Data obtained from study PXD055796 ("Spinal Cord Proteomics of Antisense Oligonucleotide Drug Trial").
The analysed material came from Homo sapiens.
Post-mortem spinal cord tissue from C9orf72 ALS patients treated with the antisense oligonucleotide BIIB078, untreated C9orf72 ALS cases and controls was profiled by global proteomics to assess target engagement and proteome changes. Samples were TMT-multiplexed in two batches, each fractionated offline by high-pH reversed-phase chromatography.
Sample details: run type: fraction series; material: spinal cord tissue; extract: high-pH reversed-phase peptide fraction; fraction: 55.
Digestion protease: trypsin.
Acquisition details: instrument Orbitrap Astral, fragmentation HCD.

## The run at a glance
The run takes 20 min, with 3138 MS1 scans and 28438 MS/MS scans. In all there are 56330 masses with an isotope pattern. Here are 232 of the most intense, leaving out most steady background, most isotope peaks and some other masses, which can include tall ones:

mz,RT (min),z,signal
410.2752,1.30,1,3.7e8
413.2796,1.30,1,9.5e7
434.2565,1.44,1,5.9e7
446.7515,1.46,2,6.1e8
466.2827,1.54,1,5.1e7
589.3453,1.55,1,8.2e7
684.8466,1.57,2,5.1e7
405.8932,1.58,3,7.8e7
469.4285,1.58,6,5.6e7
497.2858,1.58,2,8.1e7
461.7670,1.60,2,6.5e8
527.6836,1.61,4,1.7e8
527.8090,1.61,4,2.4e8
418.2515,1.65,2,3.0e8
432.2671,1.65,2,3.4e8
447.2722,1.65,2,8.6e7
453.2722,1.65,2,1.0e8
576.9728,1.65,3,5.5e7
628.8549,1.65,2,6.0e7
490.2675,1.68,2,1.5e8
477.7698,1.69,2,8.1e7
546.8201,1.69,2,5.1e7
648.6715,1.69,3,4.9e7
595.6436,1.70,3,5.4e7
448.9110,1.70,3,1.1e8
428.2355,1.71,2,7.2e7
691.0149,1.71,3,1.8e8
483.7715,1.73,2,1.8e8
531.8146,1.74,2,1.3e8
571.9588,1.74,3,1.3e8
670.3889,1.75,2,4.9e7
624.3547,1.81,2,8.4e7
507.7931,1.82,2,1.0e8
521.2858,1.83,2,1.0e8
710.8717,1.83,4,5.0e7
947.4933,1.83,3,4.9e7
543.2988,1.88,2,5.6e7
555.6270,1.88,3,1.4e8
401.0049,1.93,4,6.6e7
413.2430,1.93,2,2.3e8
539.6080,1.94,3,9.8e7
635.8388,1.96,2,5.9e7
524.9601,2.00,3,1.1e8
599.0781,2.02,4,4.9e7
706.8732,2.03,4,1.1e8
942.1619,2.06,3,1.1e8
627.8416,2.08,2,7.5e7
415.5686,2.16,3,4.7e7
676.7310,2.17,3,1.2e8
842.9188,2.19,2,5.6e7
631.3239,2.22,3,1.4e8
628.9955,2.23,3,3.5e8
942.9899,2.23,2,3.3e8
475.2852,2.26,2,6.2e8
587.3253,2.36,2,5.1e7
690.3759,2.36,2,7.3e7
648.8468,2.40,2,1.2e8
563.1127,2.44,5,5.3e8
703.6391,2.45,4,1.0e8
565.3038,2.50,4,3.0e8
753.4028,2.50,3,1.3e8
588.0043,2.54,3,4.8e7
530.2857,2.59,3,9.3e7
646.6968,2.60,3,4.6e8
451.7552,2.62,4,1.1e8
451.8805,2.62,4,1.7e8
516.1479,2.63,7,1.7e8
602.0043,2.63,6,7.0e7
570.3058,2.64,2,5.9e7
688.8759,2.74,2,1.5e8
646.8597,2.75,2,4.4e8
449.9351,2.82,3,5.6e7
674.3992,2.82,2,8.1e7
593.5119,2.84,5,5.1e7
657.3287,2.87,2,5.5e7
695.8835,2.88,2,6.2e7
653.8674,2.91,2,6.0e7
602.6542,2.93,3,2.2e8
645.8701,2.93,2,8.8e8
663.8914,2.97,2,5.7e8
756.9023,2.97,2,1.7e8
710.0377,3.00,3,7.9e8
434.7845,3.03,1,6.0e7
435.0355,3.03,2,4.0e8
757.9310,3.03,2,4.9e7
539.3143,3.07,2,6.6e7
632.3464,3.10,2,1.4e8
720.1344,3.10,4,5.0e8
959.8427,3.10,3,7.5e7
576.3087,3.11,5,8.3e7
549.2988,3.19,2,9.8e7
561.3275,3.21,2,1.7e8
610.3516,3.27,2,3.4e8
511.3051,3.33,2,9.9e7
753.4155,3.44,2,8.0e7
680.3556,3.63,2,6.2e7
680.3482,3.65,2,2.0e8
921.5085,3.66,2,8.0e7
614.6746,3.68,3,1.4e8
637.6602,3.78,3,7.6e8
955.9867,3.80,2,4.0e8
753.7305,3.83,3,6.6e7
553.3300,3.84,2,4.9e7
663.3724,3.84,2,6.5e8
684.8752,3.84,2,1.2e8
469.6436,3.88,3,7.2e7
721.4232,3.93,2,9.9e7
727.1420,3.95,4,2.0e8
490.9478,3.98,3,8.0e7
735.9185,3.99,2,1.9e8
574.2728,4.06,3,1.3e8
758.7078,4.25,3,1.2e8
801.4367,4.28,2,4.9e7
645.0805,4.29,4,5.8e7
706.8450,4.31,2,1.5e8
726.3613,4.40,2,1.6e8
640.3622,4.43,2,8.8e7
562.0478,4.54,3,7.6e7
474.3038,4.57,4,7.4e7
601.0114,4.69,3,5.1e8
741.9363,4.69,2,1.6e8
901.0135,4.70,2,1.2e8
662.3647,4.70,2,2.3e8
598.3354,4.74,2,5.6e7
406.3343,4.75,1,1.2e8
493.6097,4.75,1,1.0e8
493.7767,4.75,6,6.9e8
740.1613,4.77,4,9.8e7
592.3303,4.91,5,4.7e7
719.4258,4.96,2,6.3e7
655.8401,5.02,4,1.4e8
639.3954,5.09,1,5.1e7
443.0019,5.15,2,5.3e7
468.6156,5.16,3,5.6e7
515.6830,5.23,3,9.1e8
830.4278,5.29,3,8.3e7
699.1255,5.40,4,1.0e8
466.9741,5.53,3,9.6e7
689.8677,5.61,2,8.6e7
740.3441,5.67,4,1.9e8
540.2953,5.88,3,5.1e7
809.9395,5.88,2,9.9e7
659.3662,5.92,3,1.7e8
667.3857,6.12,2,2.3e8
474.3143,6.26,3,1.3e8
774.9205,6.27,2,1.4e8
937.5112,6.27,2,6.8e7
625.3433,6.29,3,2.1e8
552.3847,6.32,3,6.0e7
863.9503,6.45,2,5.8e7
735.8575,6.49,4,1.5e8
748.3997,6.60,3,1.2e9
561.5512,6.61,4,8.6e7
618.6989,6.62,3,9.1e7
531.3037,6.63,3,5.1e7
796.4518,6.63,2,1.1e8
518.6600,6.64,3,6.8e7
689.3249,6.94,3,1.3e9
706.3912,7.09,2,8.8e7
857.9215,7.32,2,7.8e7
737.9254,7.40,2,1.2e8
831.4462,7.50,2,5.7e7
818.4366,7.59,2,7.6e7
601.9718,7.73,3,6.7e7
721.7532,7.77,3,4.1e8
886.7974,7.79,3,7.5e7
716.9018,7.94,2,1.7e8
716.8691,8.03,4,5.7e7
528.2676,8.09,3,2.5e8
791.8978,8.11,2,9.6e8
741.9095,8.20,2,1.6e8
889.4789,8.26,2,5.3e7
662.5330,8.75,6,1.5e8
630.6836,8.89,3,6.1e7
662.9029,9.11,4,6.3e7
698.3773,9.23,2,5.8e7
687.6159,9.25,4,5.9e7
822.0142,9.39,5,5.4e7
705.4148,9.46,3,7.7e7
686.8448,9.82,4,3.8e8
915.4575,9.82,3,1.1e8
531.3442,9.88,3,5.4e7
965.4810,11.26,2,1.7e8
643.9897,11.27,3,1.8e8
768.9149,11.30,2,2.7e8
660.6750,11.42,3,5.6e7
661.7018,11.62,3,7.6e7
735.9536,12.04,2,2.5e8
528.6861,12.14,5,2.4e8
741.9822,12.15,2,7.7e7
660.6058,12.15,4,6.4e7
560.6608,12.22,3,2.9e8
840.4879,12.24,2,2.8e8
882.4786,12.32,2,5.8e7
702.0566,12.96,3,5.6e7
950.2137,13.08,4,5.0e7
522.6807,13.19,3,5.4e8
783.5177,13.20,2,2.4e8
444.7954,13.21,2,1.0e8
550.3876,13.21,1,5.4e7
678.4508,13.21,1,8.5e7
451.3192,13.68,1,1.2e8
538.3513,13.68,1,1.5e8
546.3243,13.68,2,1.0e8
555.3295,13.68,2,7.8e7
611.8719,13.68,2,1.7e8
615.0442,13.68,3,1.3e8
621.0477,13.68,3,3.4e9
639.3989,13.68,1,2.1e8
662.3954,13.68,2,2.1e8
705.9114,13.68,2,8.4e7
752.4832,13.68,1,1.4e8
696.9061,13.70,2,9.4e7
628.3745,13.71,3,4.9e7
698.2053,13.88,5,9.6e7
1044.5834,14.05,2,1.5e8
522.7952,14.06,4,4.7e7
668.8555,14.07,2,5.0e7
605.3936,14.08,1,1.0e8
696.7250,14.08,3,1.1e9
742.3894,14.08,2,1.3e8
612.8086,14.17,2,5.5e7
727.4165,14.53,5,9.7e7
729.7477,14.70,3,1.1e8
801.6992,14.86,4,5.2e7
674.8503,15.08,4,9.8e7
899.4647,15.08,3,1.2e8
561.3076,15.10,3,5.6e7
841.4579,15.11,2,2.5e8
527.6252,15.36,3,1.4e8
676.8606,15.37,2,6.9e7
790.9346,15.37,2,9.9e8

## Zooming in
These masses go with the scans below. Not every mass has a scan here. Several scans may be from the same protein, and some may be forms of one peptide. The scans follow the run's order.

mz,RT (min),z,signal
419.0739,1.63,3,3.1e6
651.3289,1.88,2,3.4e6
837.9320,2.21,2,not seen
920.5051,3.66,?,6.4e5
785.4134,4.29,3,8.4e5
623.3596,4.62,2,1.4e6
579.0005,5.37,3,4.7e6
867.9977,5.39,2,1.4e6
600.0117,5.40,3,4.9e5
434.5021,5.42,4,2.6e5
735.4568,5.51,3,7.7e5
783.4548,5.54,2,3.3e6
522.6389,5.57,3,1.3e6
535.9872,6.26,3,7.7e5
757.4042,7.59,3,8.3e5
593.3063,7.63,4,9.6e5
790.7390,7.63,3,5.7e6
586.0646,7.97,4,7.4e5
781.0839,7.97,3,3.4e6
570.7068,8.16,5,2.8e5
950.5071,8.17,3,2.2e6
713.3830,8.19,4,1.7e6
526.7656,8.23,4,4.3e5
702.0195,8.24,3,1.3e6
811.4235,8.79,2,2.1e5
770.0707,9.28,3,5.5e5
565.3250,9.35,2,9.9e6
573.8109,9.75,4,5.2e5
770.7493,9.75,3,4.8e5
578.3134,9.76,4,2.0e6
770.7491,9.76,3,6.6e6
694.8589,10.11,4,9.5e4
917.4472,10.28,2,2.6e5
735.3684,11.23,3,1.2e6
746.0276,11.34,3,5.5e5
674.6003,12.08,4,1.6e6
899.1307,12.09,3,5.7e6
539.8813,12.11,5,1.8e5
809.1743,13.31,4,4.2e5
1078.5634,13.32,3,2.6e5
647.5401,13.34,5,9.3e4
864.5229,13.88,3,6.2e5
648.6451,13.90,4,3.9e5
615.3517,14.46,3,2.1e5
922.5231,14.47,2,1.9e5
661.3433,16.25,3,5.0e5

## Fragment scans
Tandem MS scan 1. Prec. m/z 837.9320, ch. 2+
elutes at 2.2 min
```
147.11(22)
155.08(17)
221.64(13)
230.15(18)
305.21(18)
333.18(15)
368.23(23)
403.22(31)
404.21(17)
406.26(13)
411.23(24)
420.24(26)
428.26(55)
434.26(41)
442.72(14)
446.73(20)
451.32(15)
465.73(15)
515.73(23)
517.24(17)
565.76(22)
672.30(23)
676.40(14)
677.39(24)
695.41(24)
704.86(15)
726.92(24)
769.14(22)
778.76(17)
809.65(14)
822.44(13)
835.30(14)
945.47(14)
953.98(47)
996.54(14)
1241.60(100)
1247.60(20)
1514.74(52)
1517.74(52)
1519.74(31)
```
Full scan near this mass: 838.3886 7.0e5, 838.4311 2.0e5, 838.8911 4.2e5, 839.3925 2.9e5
Proposed peptide: [TMTpro]-EPC[Carbamidomethyl]GGQNTVPGVR (possible, 45%)
Fragment assignments: y12 = 1241.60; y4 = 428.26; b1 = 434.26; y4-NH3 = 411.23; b9 = 1247.60; cleaved tag = 305.21; a1 = 406.26

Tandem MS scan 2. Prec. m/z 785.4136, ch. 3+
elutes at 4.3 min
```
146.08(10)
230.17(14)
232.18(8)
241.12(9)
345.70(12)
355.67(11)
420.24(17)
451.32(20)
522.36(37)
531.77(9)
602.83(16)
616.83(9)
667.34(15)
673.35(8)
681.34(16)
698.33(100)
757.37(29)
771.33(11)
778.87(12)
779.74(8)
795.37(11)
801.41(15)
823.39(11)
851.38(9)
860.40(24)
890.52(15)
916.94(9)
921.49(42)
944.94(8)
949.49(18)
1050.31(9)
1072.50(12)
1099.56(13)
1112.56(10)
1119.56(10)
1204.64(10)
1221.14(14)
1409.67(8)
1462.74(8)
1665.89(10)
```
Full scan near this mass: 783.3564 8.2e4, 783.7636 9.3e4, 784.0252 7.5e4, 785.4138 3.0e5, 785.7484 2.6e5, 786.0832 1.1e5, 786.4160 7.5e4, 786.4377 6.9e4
Proposed peptide: [TMTpro]-RGGDAGM[Oxidation]PGIEENDLAK[TMTpro] (likely, 65%) / [TMTpro]-RGGDAGMP[Oxidation]GIEENDLAK[TMTpro] (unlikely, 35%)
The site of the modification is ambiguous.
Fragment assignments under the best match: y2 = 522.36; b14++ = 860.40; y1 = 451.32; b11++ = 681.34; b6-NH3 = 801.41; b4++ = 345.70; b9 = 1119.56; b8++ = 531.77; b14-H2O++ = 851.38; b10++ = 616.83; b15++ = 916.94; b4-NH3 = 673.35; p-NH3+++ = 779.74

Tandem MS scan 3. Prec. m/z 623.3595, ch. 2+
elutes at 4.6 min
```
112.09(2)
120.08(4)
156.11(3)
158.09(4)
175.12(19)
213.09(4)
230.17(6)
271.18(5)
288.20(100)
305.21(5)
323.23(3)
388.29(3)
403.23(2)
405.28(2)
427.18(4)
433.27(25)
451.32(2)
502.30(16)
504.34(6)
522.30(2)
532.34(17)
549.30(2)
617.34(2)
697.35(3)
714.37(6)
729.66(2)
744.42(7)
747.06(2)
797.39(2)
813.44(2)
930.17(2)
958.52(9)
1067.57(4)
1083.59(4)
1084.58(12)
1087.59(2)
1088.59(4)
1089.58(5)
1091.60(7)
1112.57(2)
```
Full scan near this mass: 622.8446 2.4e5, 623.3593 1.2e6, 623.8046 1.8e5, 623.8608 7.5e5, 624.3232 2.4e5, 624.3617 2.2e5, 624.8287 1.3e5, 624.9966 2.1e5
Proposed peptide: [TMTpro]-QVPDVDIR (confident, 99%)
Fragment assignments: y2 = 288.20; b1 = 433.27; y1 = 175.12; b2 = 532.34; y4 = 502.30; b6 = 958.52; b4 = 744.42; y6 = 714.37; a2 = 504.34; y2-NH3 = 271.18; cleaved tag = 305.21; PDVD internal = 427.18; PD internal = 213.09; y1-NH3 = 158.09; y6-NH3 = 697.35; y7 = 813.44; a1 = 405.28; imm(R-NH3) = 112.09; y3 = 403.23

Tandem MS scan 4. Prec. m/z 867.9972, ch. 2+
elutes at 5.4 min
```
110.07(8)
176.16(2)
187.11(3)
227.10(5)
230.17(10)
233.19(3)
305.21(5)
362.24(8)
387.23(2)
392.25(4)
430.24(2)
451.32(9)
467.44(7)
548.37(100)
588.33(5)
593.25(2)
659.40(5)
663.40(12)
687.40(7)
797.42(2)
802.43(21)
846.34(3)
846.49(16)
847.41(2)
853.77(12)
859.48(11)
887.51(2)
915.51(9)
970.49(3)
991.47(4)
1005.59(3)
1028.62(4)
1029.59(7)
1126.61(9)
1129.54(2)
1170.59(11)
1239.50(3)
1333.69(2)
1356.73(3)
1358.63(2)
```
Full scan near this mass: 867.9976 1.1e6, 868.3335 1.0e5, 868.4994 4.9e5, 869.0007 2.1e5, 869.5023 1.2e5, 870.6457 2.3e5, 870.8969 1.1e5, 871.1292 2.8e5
Proposed peptide: [TMTpro]-GPEVDIRDPK[TMTpro] via the M+1 peak (probable, 90%)
Fragment assignments: y2 = 548.37; b5 = 802.43; y3 = 663.40; b6 = 915.51; y1 = 451.32; b1 = 362.24; b4 = 687.40; y6-H2O = 1029.59; b3 = 588.33; PE internal = 227.10; a4 = 659.40; cleaved tag = 305.21; a6 = 887.51

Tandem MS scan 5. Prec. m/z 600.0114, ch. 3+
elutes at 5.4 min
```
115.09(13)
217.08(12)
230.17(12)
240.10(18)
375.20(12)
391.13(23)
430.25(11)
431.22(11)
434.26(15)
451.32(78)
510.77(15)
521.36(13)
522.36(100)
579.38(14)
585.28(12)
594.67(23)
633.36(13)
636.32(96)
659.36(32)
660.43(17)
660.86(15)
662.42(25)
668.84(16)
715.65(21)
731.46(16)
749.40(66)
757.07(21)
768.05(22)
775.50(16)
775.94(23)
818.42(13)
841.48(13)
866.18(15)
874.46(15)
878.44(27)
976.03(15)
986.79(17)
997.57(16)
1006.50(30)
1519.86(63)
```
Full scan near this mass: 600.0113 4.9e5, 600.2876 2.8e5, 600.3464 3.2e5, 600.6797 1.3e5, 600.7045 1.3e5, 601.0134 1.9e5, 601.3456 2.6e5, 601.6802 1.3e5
Proposed peptide: [TMTpro]-ESDIEQ[Deamidated]LRAK[TMTpro] (probable, 85%) / [TMTpro]-ESDIEQLRAK[TMTpro] via the M+1 peak (unlikely, 5%)
Either deamidation, or the instrument picked a heavier isotope.
Fragment assignments under the best match: y2 = 522.36; b3 = 636.32; y1 = 451.32; b4 = 749.40; b5 = 878.44; b1 = 434.26

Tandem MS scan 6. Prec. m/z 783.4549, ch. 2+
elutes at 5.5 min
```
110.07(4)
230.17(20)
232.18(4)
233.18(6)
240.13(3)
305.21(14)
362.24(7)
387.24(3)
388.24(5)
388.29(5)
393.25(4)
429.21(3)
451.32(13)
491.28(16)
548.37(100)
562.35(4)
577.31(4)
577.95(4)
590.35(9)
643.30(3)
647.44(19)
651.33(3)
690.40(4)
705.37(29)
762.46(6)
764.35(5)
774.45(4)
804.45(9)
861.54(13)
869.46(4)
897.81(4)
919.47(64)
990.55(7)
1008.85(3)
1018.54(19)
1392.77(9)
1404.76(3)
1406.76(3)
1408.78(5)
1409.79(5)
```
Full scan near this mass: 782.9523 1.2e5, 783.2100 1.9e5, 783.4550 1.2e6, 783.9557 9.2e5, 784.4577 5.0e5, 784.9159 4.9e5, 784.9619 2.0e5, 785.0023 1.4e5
Proposed peptide: [TMTpro]-GEVDVDVPK[TMTpro] (confident, 99%)
Fragment assignments: y2 = 548.37; b6 = 919.47; b4 = 705.37; b7 = 1018.54; y3 = 647.44; b2 = 491.28; cleaved tag = 305.21; y5 = 861.54; y1 = 451.32; b5 = 804.45; b3 = 590.35; a7 = 990.55; b1 = 362.24; y4 = 762.46; a3 = 562.35; p-H2O++ = 774.45

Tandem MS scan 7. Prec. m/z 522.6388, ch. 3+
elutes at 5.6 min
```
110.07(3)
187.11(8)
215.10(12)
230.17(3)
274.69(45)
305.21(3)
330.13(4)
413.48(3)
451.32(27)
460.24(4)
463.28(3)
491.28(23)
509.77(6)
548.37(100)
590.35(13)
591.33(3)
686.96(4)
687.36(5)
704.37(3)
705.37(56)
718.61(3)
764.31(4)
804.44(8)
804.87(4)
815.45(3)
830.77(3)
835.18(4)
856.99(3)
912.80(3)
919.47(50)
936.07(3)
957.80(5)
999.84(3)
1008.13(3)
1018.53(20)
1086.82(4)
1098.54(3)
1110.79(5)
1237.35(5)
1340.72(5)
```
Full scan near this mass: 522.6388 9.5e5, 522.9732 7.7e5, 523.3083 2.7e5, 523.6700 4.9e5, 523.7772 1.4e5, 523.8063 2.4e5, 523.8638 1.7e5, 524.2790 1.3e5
The same neutral mass as scan 6, at another charge and at about the same time. The peaks in common include scan 6's b2, b3, b4, b5, b6, b7, y1 and y2.
Proposed peptide: [TMTpro]-GEVDVDVPK[TMTpro] (confident, 99%)
Fragment assignments: y2 = 548.37; b4 = 705.37; b6 = 919.47; y2++ = 274.69; y1 = 451.32; b2 = 491.28; b7 = 1018.53; b3 = 590.35; VD internal = 215.10; VD-CO internal = 187.11; b5 = 804.44; b4-H2O = 687.36; DVD internal = 330.13; a2 = 463.28; cleaved tag = 305.21

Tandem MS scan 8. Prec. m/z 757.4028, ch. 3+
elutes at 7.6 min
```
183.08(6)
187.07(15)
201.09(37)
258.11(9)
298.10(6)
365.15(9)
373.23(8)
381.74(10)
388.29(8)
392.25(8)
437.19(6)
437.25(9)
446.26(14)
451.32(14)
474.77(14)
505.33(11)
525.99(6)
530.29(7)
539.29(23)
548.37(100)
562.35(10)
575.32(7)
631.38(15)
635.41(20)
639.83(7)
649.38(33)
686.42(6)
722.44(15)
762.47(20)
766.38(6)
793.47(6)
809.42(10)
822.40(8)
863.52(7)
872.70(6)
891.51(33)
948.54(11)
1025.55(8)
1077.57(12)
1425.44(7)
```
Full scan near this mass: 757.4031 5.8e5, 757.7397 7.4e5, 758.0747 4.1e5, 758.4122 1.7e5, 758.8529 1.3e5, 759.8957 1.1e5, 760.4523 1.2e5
Proposed peptide: [TMTpro]-SLGSLEGEAEAEASSPK[TMTpro] (confident, 99%)
Fragment assignments: y2 = 548.37; EA internal = 201.09; b4 = 649.38; b6 = 891.51; y3 = 635.41; b5 = 762.47; y4 = 722.44; b4-H2O = 631.38; EG internal = 187.07; y1 = 451.32; b8 = 1077.57; b2 = 505.33; b3 = 562.35; GEA internal = 258.11; b1 = 392.25; EA-H2O internal = 183.08; y5 = 793.47

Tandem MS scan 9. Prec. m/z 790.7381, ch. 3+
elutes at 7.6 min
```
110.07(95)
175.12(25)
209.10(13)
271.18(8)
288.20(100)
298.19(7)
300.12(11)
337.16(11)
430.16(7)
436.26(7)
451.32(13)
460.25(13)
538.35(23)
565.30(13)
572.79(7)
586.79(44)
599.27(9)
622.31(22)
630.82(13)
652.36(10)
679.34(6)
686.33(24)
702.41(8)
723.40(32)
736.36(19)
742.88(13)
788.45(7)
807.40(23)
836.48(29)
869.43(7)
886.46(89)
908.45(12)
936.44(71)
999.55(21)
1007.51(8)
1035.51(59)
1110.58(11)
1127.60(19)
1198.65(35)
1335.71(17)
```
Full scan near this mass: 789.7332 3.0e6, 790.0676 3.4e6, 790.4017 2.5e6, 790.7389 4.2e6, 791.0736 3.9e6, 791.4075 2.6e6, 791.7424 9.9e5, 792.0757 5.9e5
Proposed peptide: [TMTpro]-MEGGGAEVHAQLPSLEGDLR (confident, 99%)
Fragment assignments: y2 = 288.20; imm(H) = 110.07; y8 = 886.46; b7 = 936.44; b8 = 1035.51; b9++ = 586.79; y11 = 1198.65; y1 = 175.12; b11++ = 686.33; b6 = 807.40; y9 = 999.55; y10 = 1127.60; b5 = 736.36; y12 = 1335.71; b2 = 565.30; b12++ = 742.88; y4 = 460.25; HA internal = 209.10; a7 = 908.45; y10-NH3 = 1110.58; HAQ internal = 337.16; PSLEGD internal = 599.27; a8 = 1007.51; y2-NH3 = 271.18; b1 = 436.26; y8-NH3 = 869.43; b4 = 679.34

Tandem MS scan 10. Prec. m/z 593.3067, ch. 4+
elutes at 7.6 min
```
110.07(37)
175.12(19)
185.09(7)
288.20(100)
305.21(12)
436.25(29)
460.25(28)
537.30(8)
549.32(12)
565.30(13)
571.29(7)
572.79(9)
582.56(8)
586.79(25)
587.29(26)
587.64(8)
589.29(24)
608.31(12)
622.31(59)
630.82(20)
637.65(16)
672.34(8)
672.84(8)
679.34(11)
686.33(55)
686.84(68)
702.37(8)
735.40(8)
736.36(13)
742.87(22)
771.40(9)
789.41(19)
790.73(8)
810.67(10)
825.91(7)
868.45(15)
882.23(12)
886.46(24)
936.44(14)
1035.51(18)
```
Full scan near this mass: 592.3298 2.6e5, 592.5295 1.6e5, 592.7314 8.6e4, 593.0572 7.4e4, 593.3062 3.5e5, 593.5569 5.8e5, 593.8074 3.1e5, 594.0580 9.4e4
Same neutral mass as scan 9, in a different charge state and at about the same time. Recurring here: scan 9's b8, b9++, b11++, b12++, y1, y2, y4 and y8.
Proposed peptide: [TMTpro]-MEGGGAEVHAQLPSLEGDLR (confident, 99%)
Fragment assignments: y2 = 288.20; b11++ 13C = 686.84; b10++ = 622.31; b11++ = 686.33; imm(H) = 110.07; b1 = 436.25; y4 = 460.25; b9++ 13C = 587.29; b9++ = 586.79; y8 = 886.46; y5 = 589.29; b12++ = 742.87; y1 = 175.12; y7 = 789.41; b8 = 1035.51; y8-H2O = 868.45; b7 = 936.44; b5 = 736.36; b2 = 565.30; cleaved tag = 305.21; b4 = 679.34; y7-H2O = 771.40; a2 = 537.30; y6 = 702.37; p+++ = 790.73; b14-H2O++ = 825.91; y5-H2O = 571.29; PS internal = 185.09

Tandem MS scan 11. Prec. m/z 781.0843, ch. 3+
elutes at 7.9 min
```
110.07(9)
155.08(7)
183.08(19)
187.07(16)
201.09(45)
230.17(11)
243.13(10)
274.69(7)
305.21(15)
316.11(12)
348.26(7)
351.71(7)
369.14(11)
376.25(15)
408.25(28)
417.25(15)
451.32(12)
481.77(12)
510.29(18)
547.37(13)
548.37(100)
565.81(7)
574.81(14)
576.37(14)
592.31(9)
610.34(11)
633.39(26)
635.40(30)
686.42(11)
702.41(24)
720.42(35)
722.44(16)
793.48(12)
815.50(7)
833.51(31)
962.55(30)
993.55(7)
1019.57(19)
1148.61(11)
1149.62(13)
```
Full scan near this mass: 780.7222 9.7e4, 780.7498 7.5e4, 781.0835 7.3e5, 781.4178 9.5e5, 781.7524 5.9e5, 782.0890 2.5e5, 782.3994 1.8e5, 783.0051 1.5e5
Relative to scan 8, this peptide measures about 71.04 Da heavier. Shared peaks include that scan's y1, y2, y3, y4 and y5. Shifted by that mass: scan 8's b2 to 576.37 (b3 here), b3 to 633.39 (b4 here), b4 to 720.42 (b5 here), b5 to 833.51 (b6 here), b6 to 962.55 (b7 here).
Proposed peptide: [TMTpro]-ASLGSLEGEAEAEASSPK[TMTpro] (confident, 99%)
Fragment assignments: y2 = 548.37; EA internal = 201.09; b5 = 720.42; b6 = 833.51; b7 = 962.55; y3 = 635.40; b4 = 633.39; b5-H2O = 702.41; EA-H2O internal = 183.08; b8 = 1019.57; EG internal = 187.07; y4 = 722.44; b1 = 376.25; cleaved tag = 305.21; b3 = 576.37; y1 = 451.32; y5 = 793.48; EGE internal = 316.11; b9 = 1148.61; LE internal = 243.13; y2++ = 274.69; b6-H2O = 815.50; a1 = 348.26; y7 = 993.55

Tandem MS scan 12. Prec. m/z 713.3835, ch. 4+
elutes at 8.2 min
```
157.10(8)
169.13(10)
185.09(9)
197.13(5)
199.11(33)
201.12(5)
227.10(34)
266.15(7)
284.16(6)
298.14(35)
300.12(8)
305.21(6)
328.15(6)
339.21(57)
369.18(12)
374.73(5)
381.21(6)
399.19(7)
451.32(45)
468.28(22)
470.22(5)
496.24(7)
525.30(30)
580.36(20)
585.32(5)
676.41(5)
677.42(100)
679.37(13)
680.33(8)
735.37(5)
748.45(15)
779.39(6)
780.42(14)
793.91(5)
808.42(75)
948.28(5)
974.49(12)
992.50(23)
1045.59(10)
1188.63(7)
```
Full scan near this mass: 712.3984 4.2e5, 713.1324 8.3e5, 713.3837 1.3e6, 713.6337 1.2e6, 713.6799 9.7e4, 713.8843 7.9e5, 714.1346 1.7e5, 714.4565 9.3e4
Proposed peptide: [TMTpro]-YGPGEPSPVSETVVTPEAAPEK[TMTpro] via the M+1 peak (confident, 99%)
Fragment assignments: y3 = 677.42; b5 = 808.42; y3++ = 339.21; y1 = 451.32; PEA internal = 298.14; EP internal = 227.10; TP internal = 199.11; b2 = 525.30; b7 = 992.50; b1 = 468.28; y2 = 580.36; y4 = 748.45; a5 = 780.42; b4 = 679.37; PEAA internal = 369.18; b7-H2O = 974.49; y7 = 1045.59; PV-CO internal = 169.13; PS internal = 185.09; PS-CO internal = 157.10; TPEA internal = 399.19; SPV-H2O internal = 266.15; b9 = 1188.63; SPV internal = 284.16; PSPV internal = 381.21; cleaved tag = 305.21; TPE internal = 328.15; PV internal = 197.13; y4++ = 374.73; TV internal = 201.12

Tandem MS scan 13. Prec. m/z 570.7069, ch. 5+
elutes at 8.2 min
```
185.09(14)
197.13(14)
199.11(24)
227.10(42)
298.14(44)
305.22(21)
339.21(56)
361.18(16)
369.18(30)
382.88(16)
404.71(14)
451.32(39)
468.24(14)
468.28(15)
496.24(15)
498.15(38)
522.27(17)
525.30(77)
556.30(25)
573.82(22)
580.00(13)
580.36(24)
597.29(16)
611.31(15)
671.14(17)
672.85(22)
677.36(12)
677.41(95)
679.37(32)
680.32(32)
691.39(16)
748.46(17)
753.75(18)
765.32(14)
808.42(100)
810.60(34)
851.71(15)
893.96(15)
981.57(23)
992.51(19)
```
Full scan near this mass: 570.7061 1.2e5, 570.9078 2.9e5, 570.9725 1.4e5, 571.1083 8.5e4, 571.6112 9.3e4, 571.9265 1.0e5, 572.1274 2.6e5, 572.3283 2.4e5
Proposed peptide: [TMTpro]-YGPGEPSPVSETVVTPEAAPEK[TMTpro] (probable, 90%)
Fragment assignments: b5 = 808.42; y3 = 677.41; b2 = 525.30; y3++ = 339.21; PEA internal = 298.14; EP internal = 227.10; y1 = 451.32; b4 = 679.37; PEAA internal = 369.18; y2 = 580.36; TP internal = 199.11; y8++ = 573.82; cleaved tag = 305.22; b7 = 992.51; y4 = 748.46; PSPVSE internal = 597.29; b1 = 468.28; PS internal = 185.09; PSPVS internal = 468.24

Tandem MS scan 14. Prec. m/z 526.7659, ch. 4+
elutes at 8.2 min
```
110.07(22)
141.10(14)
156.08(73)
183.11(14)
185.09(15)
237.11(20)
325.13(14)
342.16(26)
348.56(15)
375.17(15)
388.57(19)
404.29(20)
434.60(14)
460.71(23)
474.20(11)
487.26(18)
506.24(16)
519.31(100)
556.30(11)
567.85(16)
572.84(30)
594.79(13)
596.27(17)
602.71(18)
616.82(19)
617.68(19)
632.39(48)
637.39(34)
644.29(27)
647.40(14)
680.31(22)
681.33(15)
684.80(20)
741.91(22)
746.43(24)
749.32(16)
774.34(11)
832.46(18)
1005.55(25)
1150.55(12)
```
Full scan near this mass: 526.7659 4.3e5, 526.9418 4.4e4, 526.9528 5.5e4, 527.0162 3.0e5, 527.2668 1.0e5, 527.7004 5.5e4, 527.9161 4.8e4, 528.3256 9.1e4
Proposed peptide: [TMTpro]-VDINAPDVEVHGPDWH (probable, 85%)
Fragment assignments: b2 = 519.31; y1 = 156.08; b3 = 632.39; y11++ = 644.29; y2 = 342.16; b4 = 746.43; imm(H) = 110.07; b1 = 404.29

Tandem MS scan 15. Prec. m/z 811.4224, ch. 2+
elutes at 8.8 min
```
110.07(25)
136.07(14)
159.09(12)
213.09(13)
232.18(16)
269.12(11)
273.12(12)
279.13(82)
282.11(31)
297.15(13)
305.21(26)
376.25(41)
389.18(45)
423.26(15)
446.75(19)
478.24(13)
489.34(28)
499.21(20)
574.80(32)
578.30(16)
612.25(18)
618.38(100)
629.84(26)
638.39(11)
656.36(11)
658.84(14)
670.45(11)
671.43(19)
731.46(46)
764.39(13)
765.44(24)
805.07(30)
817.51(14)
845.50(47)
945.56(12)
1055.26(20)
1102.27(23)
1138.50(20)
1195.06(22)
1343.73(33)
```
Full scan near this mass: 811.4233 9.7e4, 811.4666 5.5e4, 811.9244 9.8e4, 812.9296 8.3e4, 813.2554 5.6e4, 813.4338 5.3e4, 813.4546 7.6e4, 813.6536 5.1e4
Proposed peptide: [TMTpro]-AIEINPDSAQPY (confident, 99%)
Fragment assignments: b3 = 618.38; y2 = 279.13; b5 = 845.50; b4 = 731.46; y3-H2O = 389.18; b1 = 376.25; b10 = 1343.73; b2 = 489.34; cleaved tag = 305.21; PDSAQ internal = 499.21; imm(Y) = 136.07; a5 = 817.51; AQP internal = 297.15

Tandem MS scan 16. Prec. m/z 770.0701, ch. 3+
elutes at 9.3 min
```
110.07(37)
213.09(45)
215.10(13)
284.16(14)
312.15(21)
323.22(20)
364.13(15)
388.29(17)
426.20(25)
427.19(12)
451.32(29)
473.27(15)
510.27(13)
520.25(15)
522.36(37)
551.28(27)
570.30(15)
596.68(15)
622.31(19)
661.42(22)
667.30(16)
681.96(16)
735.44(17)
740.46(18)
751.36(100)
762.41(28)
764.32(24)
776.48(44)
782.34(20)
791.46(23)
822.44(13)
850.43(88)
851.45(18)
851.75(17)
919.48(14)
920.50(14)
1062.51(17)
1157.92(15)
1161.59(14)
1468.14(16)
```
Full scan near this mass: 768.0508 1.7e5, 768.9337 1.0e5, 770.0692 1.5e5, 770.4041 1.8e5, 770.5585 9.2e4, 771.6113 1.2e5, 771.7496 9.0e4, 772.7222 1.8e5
Proposed peptide: [TMTpro]-MDAEVPDVNIEGPDAK[TMTpro] (confident, 99%)
Fragment assignments: b4 = 751.36; b5 = 850.43; y2 = 522.36; y1 = 451.32; b2 = 551.28; PDVN internal = 426.20; y5 = 791.46; VPD internal = 312.15; b3 = 622.31; b7 = 1062.51; y6 = 920.50; b8 = 1161.59; a5 = 822.44

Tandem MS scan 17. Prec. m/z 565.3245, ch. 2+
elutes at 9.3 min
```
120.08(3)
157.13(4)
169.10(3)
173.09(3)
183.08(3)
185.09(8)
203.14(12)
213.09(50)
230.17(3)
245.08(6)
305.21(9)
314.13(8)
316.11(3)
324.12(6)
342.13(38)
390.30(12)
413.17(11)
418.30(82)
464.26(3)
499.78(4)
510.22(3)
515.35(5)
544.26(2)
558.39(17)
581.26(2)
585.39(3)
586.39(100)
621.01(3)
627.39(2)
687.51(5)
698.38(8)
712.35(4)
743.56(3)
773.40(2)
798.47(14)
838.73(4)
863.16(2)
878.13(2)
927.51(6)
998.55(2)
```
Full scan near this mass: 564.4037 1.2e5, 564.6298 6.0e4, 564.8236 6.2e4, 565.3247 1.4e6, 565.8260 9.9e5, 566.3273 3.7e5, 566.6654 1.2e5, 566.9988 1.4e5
Proposed peptide: [TMTpro]-LPAPDEAI (confident, 99%)
Fragment assignments: b3 = 586.39; b1 = 418.30; PD internal = 213.09; PDE internal = 342.13; a3 = 558.39; b5 = 798.47; y2 = 203.14; a1 = 390.30; APDE internal = 413.17; cleaved tag = 305.21; PD-CO internal = 185.09; DE internal = 245.08; PDE-H2O internal = 324.12; b6 = 927.51; b2 = 515.35; y7 = 712.35; DEA internal = 316.11; PA internal = 169.10; PAPDE internal = 510.22; b7 = 998.55; PAPDEA internal = 581.26; y5 = 544.26

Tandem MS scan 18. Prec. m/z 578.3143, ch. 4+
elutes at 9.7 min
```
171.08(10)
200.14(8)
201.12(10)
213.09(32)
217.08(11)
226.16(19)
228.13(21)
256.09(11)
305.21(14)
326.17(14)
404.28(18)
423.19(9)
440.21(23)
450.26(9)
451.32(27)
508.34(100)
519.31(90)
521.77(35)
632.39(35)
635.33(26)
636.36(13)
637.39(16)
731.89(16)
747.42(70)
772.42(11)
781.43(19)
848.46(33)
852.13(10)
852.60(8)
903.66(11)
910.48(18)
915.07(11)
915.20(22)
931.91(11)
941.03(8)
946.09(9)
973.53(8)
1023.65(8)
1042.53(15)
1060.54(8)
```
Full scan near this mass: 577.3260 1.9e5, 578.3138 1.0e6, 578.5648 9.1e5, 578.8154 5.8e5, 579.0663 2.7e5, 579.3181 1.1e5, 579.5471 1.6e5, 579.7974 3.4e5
Proposed peptide: [TMTpro]-VDIDTPDINIEGSEGK[TMTpro] (confident, 99%)
Fragment assignments: y2 = 508.34; b2 = 519.31; b4 = 747.42; b3 = 632.39; b5 = 848.46; PD internal = 213.09; y1 = 451.32; PDIN internal = 440.21; IN internal = 228.13; y1++ = 226.16; y5 = 781.43; y6 = 910.48; b1 = 404.28; y11++ = 731.89; y3 = 637.39; b7-H2O = 1042.53; cleaved tag = 305.21; PDI internal = 326.17; DT internal = 217.08; b7 = 1060.54; IN-CO internal = 200.14

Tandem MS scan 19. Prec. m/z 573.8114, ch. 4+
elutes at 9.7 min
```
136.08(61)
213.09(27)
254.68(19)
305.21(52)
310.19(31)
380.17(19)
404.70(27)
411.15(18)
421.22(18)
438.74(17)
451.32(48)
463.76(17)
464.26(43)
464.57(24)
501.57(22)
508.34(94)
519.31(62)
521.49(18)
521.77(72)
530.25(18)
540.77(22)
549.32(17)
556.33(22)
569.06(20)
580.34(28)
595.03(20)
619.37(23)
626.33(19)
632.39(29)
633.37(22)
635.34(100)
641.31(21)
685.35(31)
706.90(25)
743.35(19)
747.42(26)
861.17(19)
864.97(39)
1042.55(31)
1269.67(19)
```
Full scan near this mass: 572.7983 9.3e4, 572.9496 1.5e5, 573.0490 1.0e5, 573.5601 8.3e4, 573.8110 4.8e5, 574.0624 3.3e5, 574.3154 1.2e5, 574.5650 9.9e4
Proposed peptide: [TMTpro]-VDIDT[Dehydrated]PDINIEGSEGK[TMTpro] (unlikely, 25%) / [TMTpro]-VDIDTPD[Dehydrated]INIEGSEGK[TMTpro] (unlikely, 10%)
The site of the modification is ambiguous.
Fragment assignments under the best match: y2 = 508.34; b2 = 519.31; cleaved tag = 305.21; y1 = 451.32; b7 = 1042.55; y3-H2O++ = 310.19; b3 = 632.39; b4 = 747.42; y3-H2O = 619.37; y2++ = 254.68; b9 = 1269.67

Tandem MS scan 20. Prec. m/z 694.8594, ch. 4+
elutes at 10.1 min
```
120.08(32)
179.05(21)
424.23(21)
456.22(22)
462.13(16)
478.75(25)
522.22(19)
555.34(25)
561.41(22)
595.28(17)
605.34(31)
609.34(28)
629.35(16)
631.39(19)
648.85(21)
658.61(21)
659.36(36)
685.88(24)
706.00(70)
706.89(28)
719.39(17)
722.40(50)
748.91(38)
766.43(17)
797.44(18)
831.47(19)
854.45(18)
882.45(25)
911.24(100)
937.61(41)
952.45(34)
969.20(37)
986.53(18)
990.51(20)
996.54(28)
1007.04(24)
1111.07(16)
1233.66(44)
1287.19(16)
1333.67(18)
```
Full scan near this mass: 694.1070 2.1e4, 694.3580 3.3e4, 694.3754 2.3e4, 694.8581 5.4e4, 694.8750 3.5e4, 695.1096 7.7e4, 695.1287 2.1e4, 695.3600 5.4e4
Proposed peptide: [TMTpro]-NLLIDDDDDFSTIRDDTGK[TMTpro] (possible, 60%)
Fragment assignments: y10++ = 722.40; y14++ = 952.45; imm(F) = 120.08; y8++ = 605.34; y9++ = 648.85; b9 = 1333.67

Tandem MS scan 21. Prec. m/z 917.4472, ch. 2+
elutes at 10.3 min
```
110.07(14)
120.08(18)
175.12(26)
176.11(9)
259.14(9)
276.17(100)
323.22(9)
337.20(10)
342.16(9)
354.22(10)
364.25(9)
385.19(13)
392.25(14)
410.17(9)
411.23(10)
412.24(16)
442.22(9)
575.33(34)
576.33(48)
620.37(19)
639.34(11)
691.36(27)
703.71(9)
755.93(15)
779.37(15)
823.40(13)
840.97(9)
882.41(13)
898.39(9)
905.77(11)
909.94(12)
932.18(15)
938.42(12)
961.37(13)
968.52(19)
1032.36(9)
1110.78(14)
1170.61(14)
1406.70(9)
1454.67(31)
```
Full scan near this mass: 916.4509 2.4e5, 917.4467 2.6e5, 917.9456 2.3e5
Proposed peptide: [TMTpro]-SIDFEDITSMDTR (confident, 99%)
Fragment assignments: y2 = 276.17; y1 = 175.12; imm(F) = 120.08; b1 = 392.25; y7 = 823.40; y8 = 938.42; a1 = 364.25; y2-NH3 = 259.14

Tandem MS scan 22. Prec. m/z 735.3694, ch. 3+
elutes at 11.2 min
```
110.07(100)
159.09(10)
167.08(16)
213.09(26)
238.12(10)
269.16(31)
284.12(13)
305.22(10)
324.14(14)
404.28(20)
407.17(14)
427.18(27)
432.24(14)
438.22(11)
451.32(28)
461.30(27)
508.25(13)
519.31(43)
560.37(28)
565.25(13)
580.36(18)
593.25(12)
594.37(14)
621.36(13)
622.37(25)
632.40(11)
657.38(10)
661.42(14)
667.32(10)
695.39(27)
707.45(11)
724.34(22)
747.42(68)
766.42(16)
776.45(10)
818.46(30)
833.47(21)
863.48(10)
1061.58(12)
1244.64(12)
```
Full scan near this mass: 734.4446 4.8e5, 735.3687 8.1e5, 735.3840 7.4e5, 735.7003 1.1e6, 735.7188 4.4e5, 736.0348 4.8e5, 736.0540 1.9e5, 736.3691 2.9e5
Proposed peptide: [TMTpro]-VDIDAPDVDVHGPDWHL (confident, 99%)
Fragment assignments: imm(H) = 110.07; b4 = 747.42; b2 = 519.31; y2 = 269.16; b5 = 818.46; PDVD internal = 427.18; PD internal = 213.09; y6 = 724.34; b1 = 404.28; WH internal = 324.14; HGPD internal = 407.17; DAP internal = 284.12; b9 = 1244.64; b3 = 632.40; imm(W) = 159.09; y5 = 667.32

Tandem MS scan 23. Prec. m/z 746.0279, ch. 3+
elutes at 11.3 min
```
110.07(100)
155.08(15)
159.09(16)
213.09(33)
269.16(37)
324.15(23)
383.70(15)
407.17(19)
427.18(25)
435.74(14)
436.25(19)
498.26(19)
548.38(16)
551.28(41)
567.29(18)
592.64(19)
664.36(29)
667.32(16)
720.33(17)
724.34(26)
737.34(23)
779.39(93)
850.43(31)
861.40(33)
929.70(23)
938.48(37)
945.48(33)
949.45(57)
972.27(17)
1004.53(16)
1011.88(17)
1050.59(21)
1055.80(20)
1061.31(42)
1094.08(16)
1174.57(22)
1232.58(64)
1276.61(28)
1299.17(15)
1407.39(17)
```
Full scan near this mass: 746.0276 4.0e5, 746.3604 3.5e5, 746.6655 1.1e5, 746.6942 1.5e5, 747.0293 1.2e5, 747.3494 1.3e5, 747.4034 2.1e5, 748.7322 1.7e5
Proposed peptide: [TMTpro]-MDIDAPDVDVHGPDWHL (confident, 99%)
Fragment assignments: imm(H) = 110.07; b4 = 779.39; b2 = 551.28; y2 = 269.16; y7 = 861.40; PD internal = 213.09; b5 = 850.43; b3 = 664.36; b9 = 1276.61; y6 = 724.34; PDVD internal = 427.18; WH internal = 324.15; y10 = 1174.57; HGPD internal = 407.17; b1 = 436.25; y13-H2O++ = 720.33; imm(W) = 159.09; y5 = 667.32; GP internal = 155.08

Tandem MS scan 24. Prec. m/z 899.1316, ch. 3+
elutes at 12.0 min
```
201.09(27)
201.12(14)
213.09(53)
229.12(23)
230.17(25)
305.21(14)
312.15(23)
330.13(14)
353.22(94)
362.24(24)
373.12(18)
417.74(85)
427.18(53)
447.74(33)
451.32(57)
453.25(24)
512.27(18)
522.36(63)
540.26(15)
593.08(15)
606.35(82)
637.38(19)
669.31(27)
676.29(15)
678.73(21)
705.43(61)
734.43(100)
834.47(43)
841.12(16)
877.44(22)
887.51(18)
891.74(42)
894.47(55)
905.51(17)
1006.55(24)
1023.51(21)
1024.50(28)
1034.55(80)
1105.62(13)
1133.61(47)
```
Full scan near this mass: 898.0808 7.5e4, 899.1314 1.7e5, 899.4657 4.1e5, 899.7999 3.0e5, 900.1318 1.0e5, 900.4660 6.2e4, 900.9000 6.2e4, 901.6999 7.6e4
Proposed peptide: [TMTpro]-GPFVEAEVPDVDLEC[Carbamidomethyl]PDAK[TMTpro] (confident, 99%)
Fragment assignments: y4 = 734.43; b3 = 606.35; b7 = 1034.55; y2 = 522.36; b4 = 705.43; y1 = 451.32; y5 = 894.47; PDVD internal = 427.18; PD internal = 213.09; b8 = 1133.61; b5 = 834.47; y5++ = 447.74; PDVDLE internal = 669.31; EA internal = 201.09; b1 = 362.24; a7 = 1006.55; VPD internal = 312.15; VE internal = 229.12; y5-NH3 = 877.44; y6 = 1023.51; y3 = 637.38; C[Carbamidomethyl]PD internal = 373.12; b6 = 905.51; EAE internal = 330.13; VE-CO internal = 201.12; a8 = 1105.62

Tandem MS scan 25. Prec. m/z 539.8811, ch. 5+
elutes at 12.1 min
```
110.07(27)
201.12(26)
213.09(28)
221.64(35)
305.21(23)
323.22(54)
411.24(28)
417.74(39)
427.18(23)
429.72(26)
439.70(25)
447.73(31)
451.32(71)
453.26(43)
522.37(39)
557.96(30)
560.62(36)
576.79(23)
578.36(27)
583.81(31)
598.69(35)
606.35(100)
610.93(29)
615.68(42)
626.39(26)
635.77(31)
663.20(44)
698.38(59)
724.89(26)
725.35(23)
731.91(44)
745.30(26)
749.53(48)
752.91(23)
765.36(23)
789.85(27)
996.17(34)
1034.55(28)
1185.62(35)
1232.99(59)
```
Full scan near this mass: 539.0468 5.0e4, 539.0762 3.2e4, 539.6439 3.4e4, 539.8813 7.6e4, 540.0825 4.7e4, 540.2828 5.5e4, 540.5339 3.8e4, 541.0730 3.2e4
The same neutral mass as scan 24, at another charge and at about the same time. The peaks in common include scan 24's b3, b7, y1 and y5++.
Proposed peptide: [TMTpro]-GPFVEAEVPDVDLEC[Carbamidomethyl]PDAK[TMTpro] (possible, 60%)
Fragment assignments: b3 = 606.35; y1 = 451.32; y5++ = 447.73; b7 = 1034.55; a3 = 578.36; cleaved tag = 305.21

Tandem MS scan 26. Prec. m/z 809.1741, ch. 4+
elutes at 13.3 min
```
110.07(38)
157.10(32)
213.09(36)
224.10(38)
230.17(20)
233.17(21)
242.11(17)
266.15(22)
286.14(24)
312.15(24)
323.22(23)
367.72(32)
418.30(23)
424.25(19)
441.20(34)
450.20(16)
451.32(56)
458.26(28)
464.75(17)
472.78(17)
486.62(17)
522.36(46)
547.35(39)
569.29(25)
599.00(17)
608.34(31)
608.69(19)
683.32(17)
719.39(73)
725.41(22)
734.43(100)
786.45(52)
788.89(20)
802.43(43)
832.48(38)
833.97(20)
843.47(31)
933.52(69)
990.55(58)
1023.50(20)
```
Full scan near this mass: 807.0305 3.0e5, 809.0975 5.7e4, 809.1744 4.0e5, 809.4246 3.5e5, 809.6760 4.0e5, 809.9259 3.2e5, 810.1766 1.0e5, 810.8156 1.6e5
Proposed peptide: [TMTpro]-LEGDLTGPSVGVEVPDVELEC[Carbamidomethyl]PDAK[TMTpro] (probable, 90%)
Fragment assignments: y4 = 734.43; b4 = 719.39; b6 = 933.52; b7 = 990.55; y1 = 451.32; y2 = 522.36; b2 = 547.35; GPS-H2O internal = 224.10; b5 = 832.48; PD internal = 213.09; EVPD internal = 441.20; y4++ = 367.72; VG internal = 157.10; PSVGVE internal = 569.29; GDL internal = 286.14; VPD internal = 312.15; b1 = 418.30; y11++ = 788.89; y6 = 1023.50; GPS internal = 242.11; PDVELE internal = 683.32

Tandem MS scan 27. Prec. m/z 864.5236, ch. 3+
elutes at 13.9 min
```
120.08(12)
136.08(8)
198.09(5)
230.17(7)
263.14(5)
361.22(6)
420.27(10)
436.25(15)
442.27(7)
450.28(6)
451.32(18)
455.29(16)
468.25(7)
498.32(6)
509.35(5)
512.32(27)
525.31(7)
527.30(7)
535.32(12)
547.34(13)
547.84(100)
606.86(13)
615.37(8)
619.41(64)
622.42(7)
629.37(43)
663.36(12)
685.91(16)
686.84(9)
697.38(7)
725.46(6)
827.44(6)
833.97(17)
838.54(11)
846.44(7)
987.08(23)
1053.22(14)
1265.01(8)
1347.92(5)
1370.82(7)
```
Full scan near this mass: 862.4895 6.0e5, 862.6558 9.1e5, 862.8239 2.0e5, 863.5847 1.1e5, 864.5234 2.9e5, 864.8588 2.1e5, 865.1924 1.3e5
Proposed peptide: [TMTpro]-HGLLLANAYIYVVQLPAK[TMTpro] (confident, 99%)
Fragment assignments: b8++ = 547.84; y3 = 619.41; b9++ = 629.37; b7++ = 512.32; b15++ = 987.08; y1 = 451.32; b10++ = 685.91; b6++ = 455.29; b5 = 838.54; imm(Y) = 136.08; b1 = 442.27; b10 = 1370.82; b4 = 725.46; YV internal = 263.14

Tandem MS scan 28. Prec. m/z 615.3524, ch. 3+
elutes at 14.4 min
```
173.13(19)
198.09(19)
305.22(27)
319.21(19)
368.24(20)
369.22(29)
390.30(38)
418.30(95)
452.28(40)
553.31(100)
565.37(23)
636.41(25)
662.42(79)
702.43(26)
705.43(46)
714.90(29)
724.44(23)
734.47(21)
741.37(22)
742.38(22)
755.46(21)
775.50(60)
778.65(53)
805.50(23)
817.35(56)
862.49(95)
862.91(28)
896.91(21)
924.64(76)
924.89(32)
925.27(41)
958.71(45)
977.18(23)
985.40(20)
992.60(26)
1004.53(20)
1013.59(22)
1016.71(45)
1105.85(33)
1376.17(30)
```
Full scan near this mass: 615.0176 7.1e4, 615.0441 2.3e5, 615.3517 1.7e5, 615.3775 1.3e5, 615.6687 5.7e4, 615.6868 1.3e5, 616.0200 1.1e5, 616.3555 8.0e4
Proposed peptide: [TMTpro]-IPFLQSLGMPSPPR (probable, 90%)
Fragment assignments: y5 = 553.31; b1 = 418.30; b3 = 662.42; b4 = 775.50; a1 = 390.30; y3 = 369.22; y7 = 741.37

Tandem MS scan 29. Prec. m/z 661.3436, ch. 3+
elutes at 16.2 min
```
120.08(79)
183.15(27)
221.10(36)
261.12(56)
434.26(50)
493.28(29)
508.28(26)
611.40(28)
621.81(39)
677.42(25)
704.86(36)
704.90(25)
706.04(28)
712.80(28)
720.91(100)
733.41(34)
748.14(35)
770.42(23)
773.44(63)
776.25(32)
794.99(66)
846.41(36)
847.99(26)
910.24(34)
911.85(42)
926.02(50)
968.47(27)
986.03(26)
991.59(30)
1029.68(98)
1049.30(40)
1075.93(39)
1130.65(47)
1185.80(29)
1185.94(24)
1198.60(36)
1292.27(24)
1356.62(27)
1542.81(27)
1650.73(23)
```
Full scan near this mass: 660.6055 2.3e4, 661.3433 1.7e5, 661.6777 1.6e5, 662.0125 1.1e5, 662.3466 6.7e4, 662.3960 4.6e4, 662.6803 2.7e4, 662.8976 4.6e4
Proposed peptide: [TMTpro]-EPELLEPIPYEFMA (possible, 60%)
Fragment assignments: imm(F) = 120.08; b4 = 773.44; b1 = 434.26; y2 = 221.10

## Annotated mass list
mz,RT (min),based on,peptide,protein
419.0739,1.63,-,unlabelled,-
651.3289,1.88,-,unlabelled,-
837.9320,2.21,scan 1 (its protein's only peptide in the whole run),[TMTpro]-EPC[Carbamidomethyl]GGQNTVPGVR (only a guess),"HAPLN1, if the peptide is right (rests on one peptide)"
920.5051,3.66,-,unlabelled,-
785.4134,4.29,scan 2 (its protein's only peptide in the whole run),[TMTpro]-RGGDAGM[Oxidation]PGIEENDLAK[TMTpro] (site uncertain),GOLM2 (rests on one peptide)
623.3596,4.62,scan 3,[TMTpro]-QVPDVDIR,AHNAK
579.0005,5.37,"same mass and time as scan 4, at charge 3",[TMTpro]-GPEVDIRDPK[TMTpro] via the M+1 peak,AHNAK
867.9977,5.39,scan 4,[TMTpro]-GPEVDIRDPK[TMTpro] via the M+1 peak,AHNAK
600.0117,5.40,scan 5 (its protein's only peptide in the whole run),[TMTpro]-ESDIEQ[Deamidated]LRAK[TMTpro],ROCK1 (rests on one peptide)
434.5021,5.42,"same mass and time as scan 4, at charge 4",[TMTpro]-GPEVDIRDPK[TMTpro] via the M+1 peak,AHNAK
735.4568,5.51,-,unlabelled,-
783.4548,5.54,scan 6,[TMTpro]-GEVDVDVPK[TMTpro],AHNAK
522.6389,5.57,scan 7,[TMTpro]-GEVDVDVPK[TMTpro],AHNAK
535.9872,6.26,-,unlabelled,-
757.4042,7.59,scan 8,[TMTpro]-SLGSLEGEAEAEASSPK[TMTpro],AHNAK
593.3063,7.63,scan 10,[TMTpro]-MEGGGAEVHAQLPSLEGDLR,AHNAK
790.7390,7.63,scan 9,[TMTpro]-MEGGGAEVHAQLPSLEGDLR,AHNAK
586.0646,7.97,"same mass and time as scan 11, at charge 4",[TMTpro]-ASLGSLEGEAEAEASSPK[TMTpro],AHNAK
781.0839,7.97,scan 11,[TMTpro]-ASLGSLEGEAEAEASSPK[TMTpro],AHNAK
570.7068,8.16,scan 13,[TMTpro]-YGPGEPSPVSETVVTPEAAPEK[TMTpro],L1CAM
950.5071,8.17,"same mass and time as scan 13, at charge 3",[TMTpro]-YGPGEPSPVSETVVTPEAAPEK[TMTpro],L1CAM
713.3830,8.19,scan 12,[TMTpro]-YGPGEPSPVSETVVTPEAAPEK[TMTpro] via the M+1 peak,L1CAM
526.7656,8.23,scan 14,[TMTpro]-VDINAPDVEVHGPDWH,AHNAK
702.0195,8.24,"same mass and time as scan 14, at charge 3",[TMTpro]-VDINAPDVEVHGPDWH,AHNAK
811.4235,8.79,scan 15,[TMTpro]-AIEINPDSAQPY,ST13P5 (or a close relative)
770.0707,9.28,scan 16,[TMTpro]-MDAEVPDVNIEGPDAK[TMTpro],AHNAK
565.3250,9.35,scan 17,[TMTpro]-LPAPDEAI,PYGM
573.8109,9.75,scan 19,[TMTpro]-VDIDT[Dehydrated]PDINIEGSEGK[TMTpro] (only a guess),"AHNAK, if the peptide is right"
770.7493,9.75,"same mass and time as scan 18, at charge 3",[TMTpro]-VDIDTPDINIEGSEGK[TMTpro],AHNAK
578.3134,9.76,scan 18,[TMTpro]-VDIDTPDINIEGSEGK[TMTpro],AHNAK
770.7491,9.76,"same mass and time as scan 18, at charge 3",[TMTpro]-VDIDTPDINIEGSEGK[TMTpro],AHNAK
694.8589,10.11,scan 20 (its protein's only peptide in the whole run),[TMTpro]-NLLIDDDDDFSTIRDDTGK[TMTpro] (uncertain),"USP40, if the peptide is right (rests on one peptide)"
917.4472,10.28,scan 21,[TMTpro]-SIDFEDITSMDTR,TRPM3 (or a close relative)
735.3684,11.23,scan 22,[TMTpro]-VDIDAPDVDVHGPDWHL,AHNAK
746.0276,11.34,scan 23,[TMTpro]-MDIDAPDVDVHGPDWHL,AHNAK
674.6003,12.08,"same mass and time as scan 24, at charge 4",[TMTpro]-GPFVEAEVPDVDLEC[Carbamidomethyl]PDAK[TMTpro],AHNAK
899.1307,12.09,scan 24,[TMTpro]-GPFVEAEVPDVDLEC[Carbamidomethyl]PDAK[TMTpro],AHNAK
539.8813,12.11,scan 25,[TMTpro]-GPFVEAEVPDVDLEC[Carbamidomethyl]PDAK[TMTpro] (uncertain),"AHNAK, if the peptide is right"
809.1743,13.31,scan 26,[TMTpro]-LEGDLTGPSVGVEVPDVELEC[Carbamidomethyl]PDAK[TMTpro],AHNAK
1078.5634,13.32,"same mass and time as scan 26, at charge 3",[TMTpro]-LEGDLTGPSVGVEVPDVELEC[Carbamidomethyl]PDAK[TMTpro],AHNAK
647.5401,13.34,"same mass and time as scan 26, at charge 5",[TMTpro]-LEGDLTGPSVGVEVPDVELEC[Carbamidomethyl]PDAK[TMTpro],AHNAK
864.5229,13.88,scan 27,[TMTpro]-HGLLLANAYIYVVQLPAK[TMTpro],L1CAM
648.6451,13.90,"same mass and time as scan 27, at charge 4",[TMTpro]-HGLLLANAYIYVVQLPAK[TMTpro],L1CAM
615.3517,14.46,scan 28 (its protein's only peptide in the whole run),[TMTpro]-IPFLQSLGMPSPPR,SLC4A4 (rests on one peptide)
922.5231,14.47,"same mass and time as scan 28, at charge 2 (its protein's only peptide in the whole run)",[TMTpro]-IPFLQSLGMPSPPR,SLC4A4 (rests on one peptide)
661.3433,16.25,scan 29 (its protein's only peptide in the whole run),[TMTpro]-EPELLEPIPYEFMA (uncertain),"RPL21, if the peptide is right (rests on one peptide)"

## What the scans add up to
- Scans 3, 4, 6, 7, 8, 9, 10, 11, 14, 16, 18, 22, 23, 24 and 26: 13 peptides of Neuroblast differentiation-associated protein AHNAK (AHNAK, Q09666). These scans cover residues 731-747, 1097-1104, 1418-1433, 1492-1507, 1819-1837, 1880-1904, 2030-2046, 2402-2410, 3712-3727, 4624-4633, 5248-5267 and 5748-5765 of its 5890 residues. Scans 19 and 25 may belong here too.
- Scans 12, 13 and 27: 2 peptides of Neural cell adhesion molecule L1 (L1CAM, P32004). These scans cover residues 410-427 and 695-716 of its 1257 residues.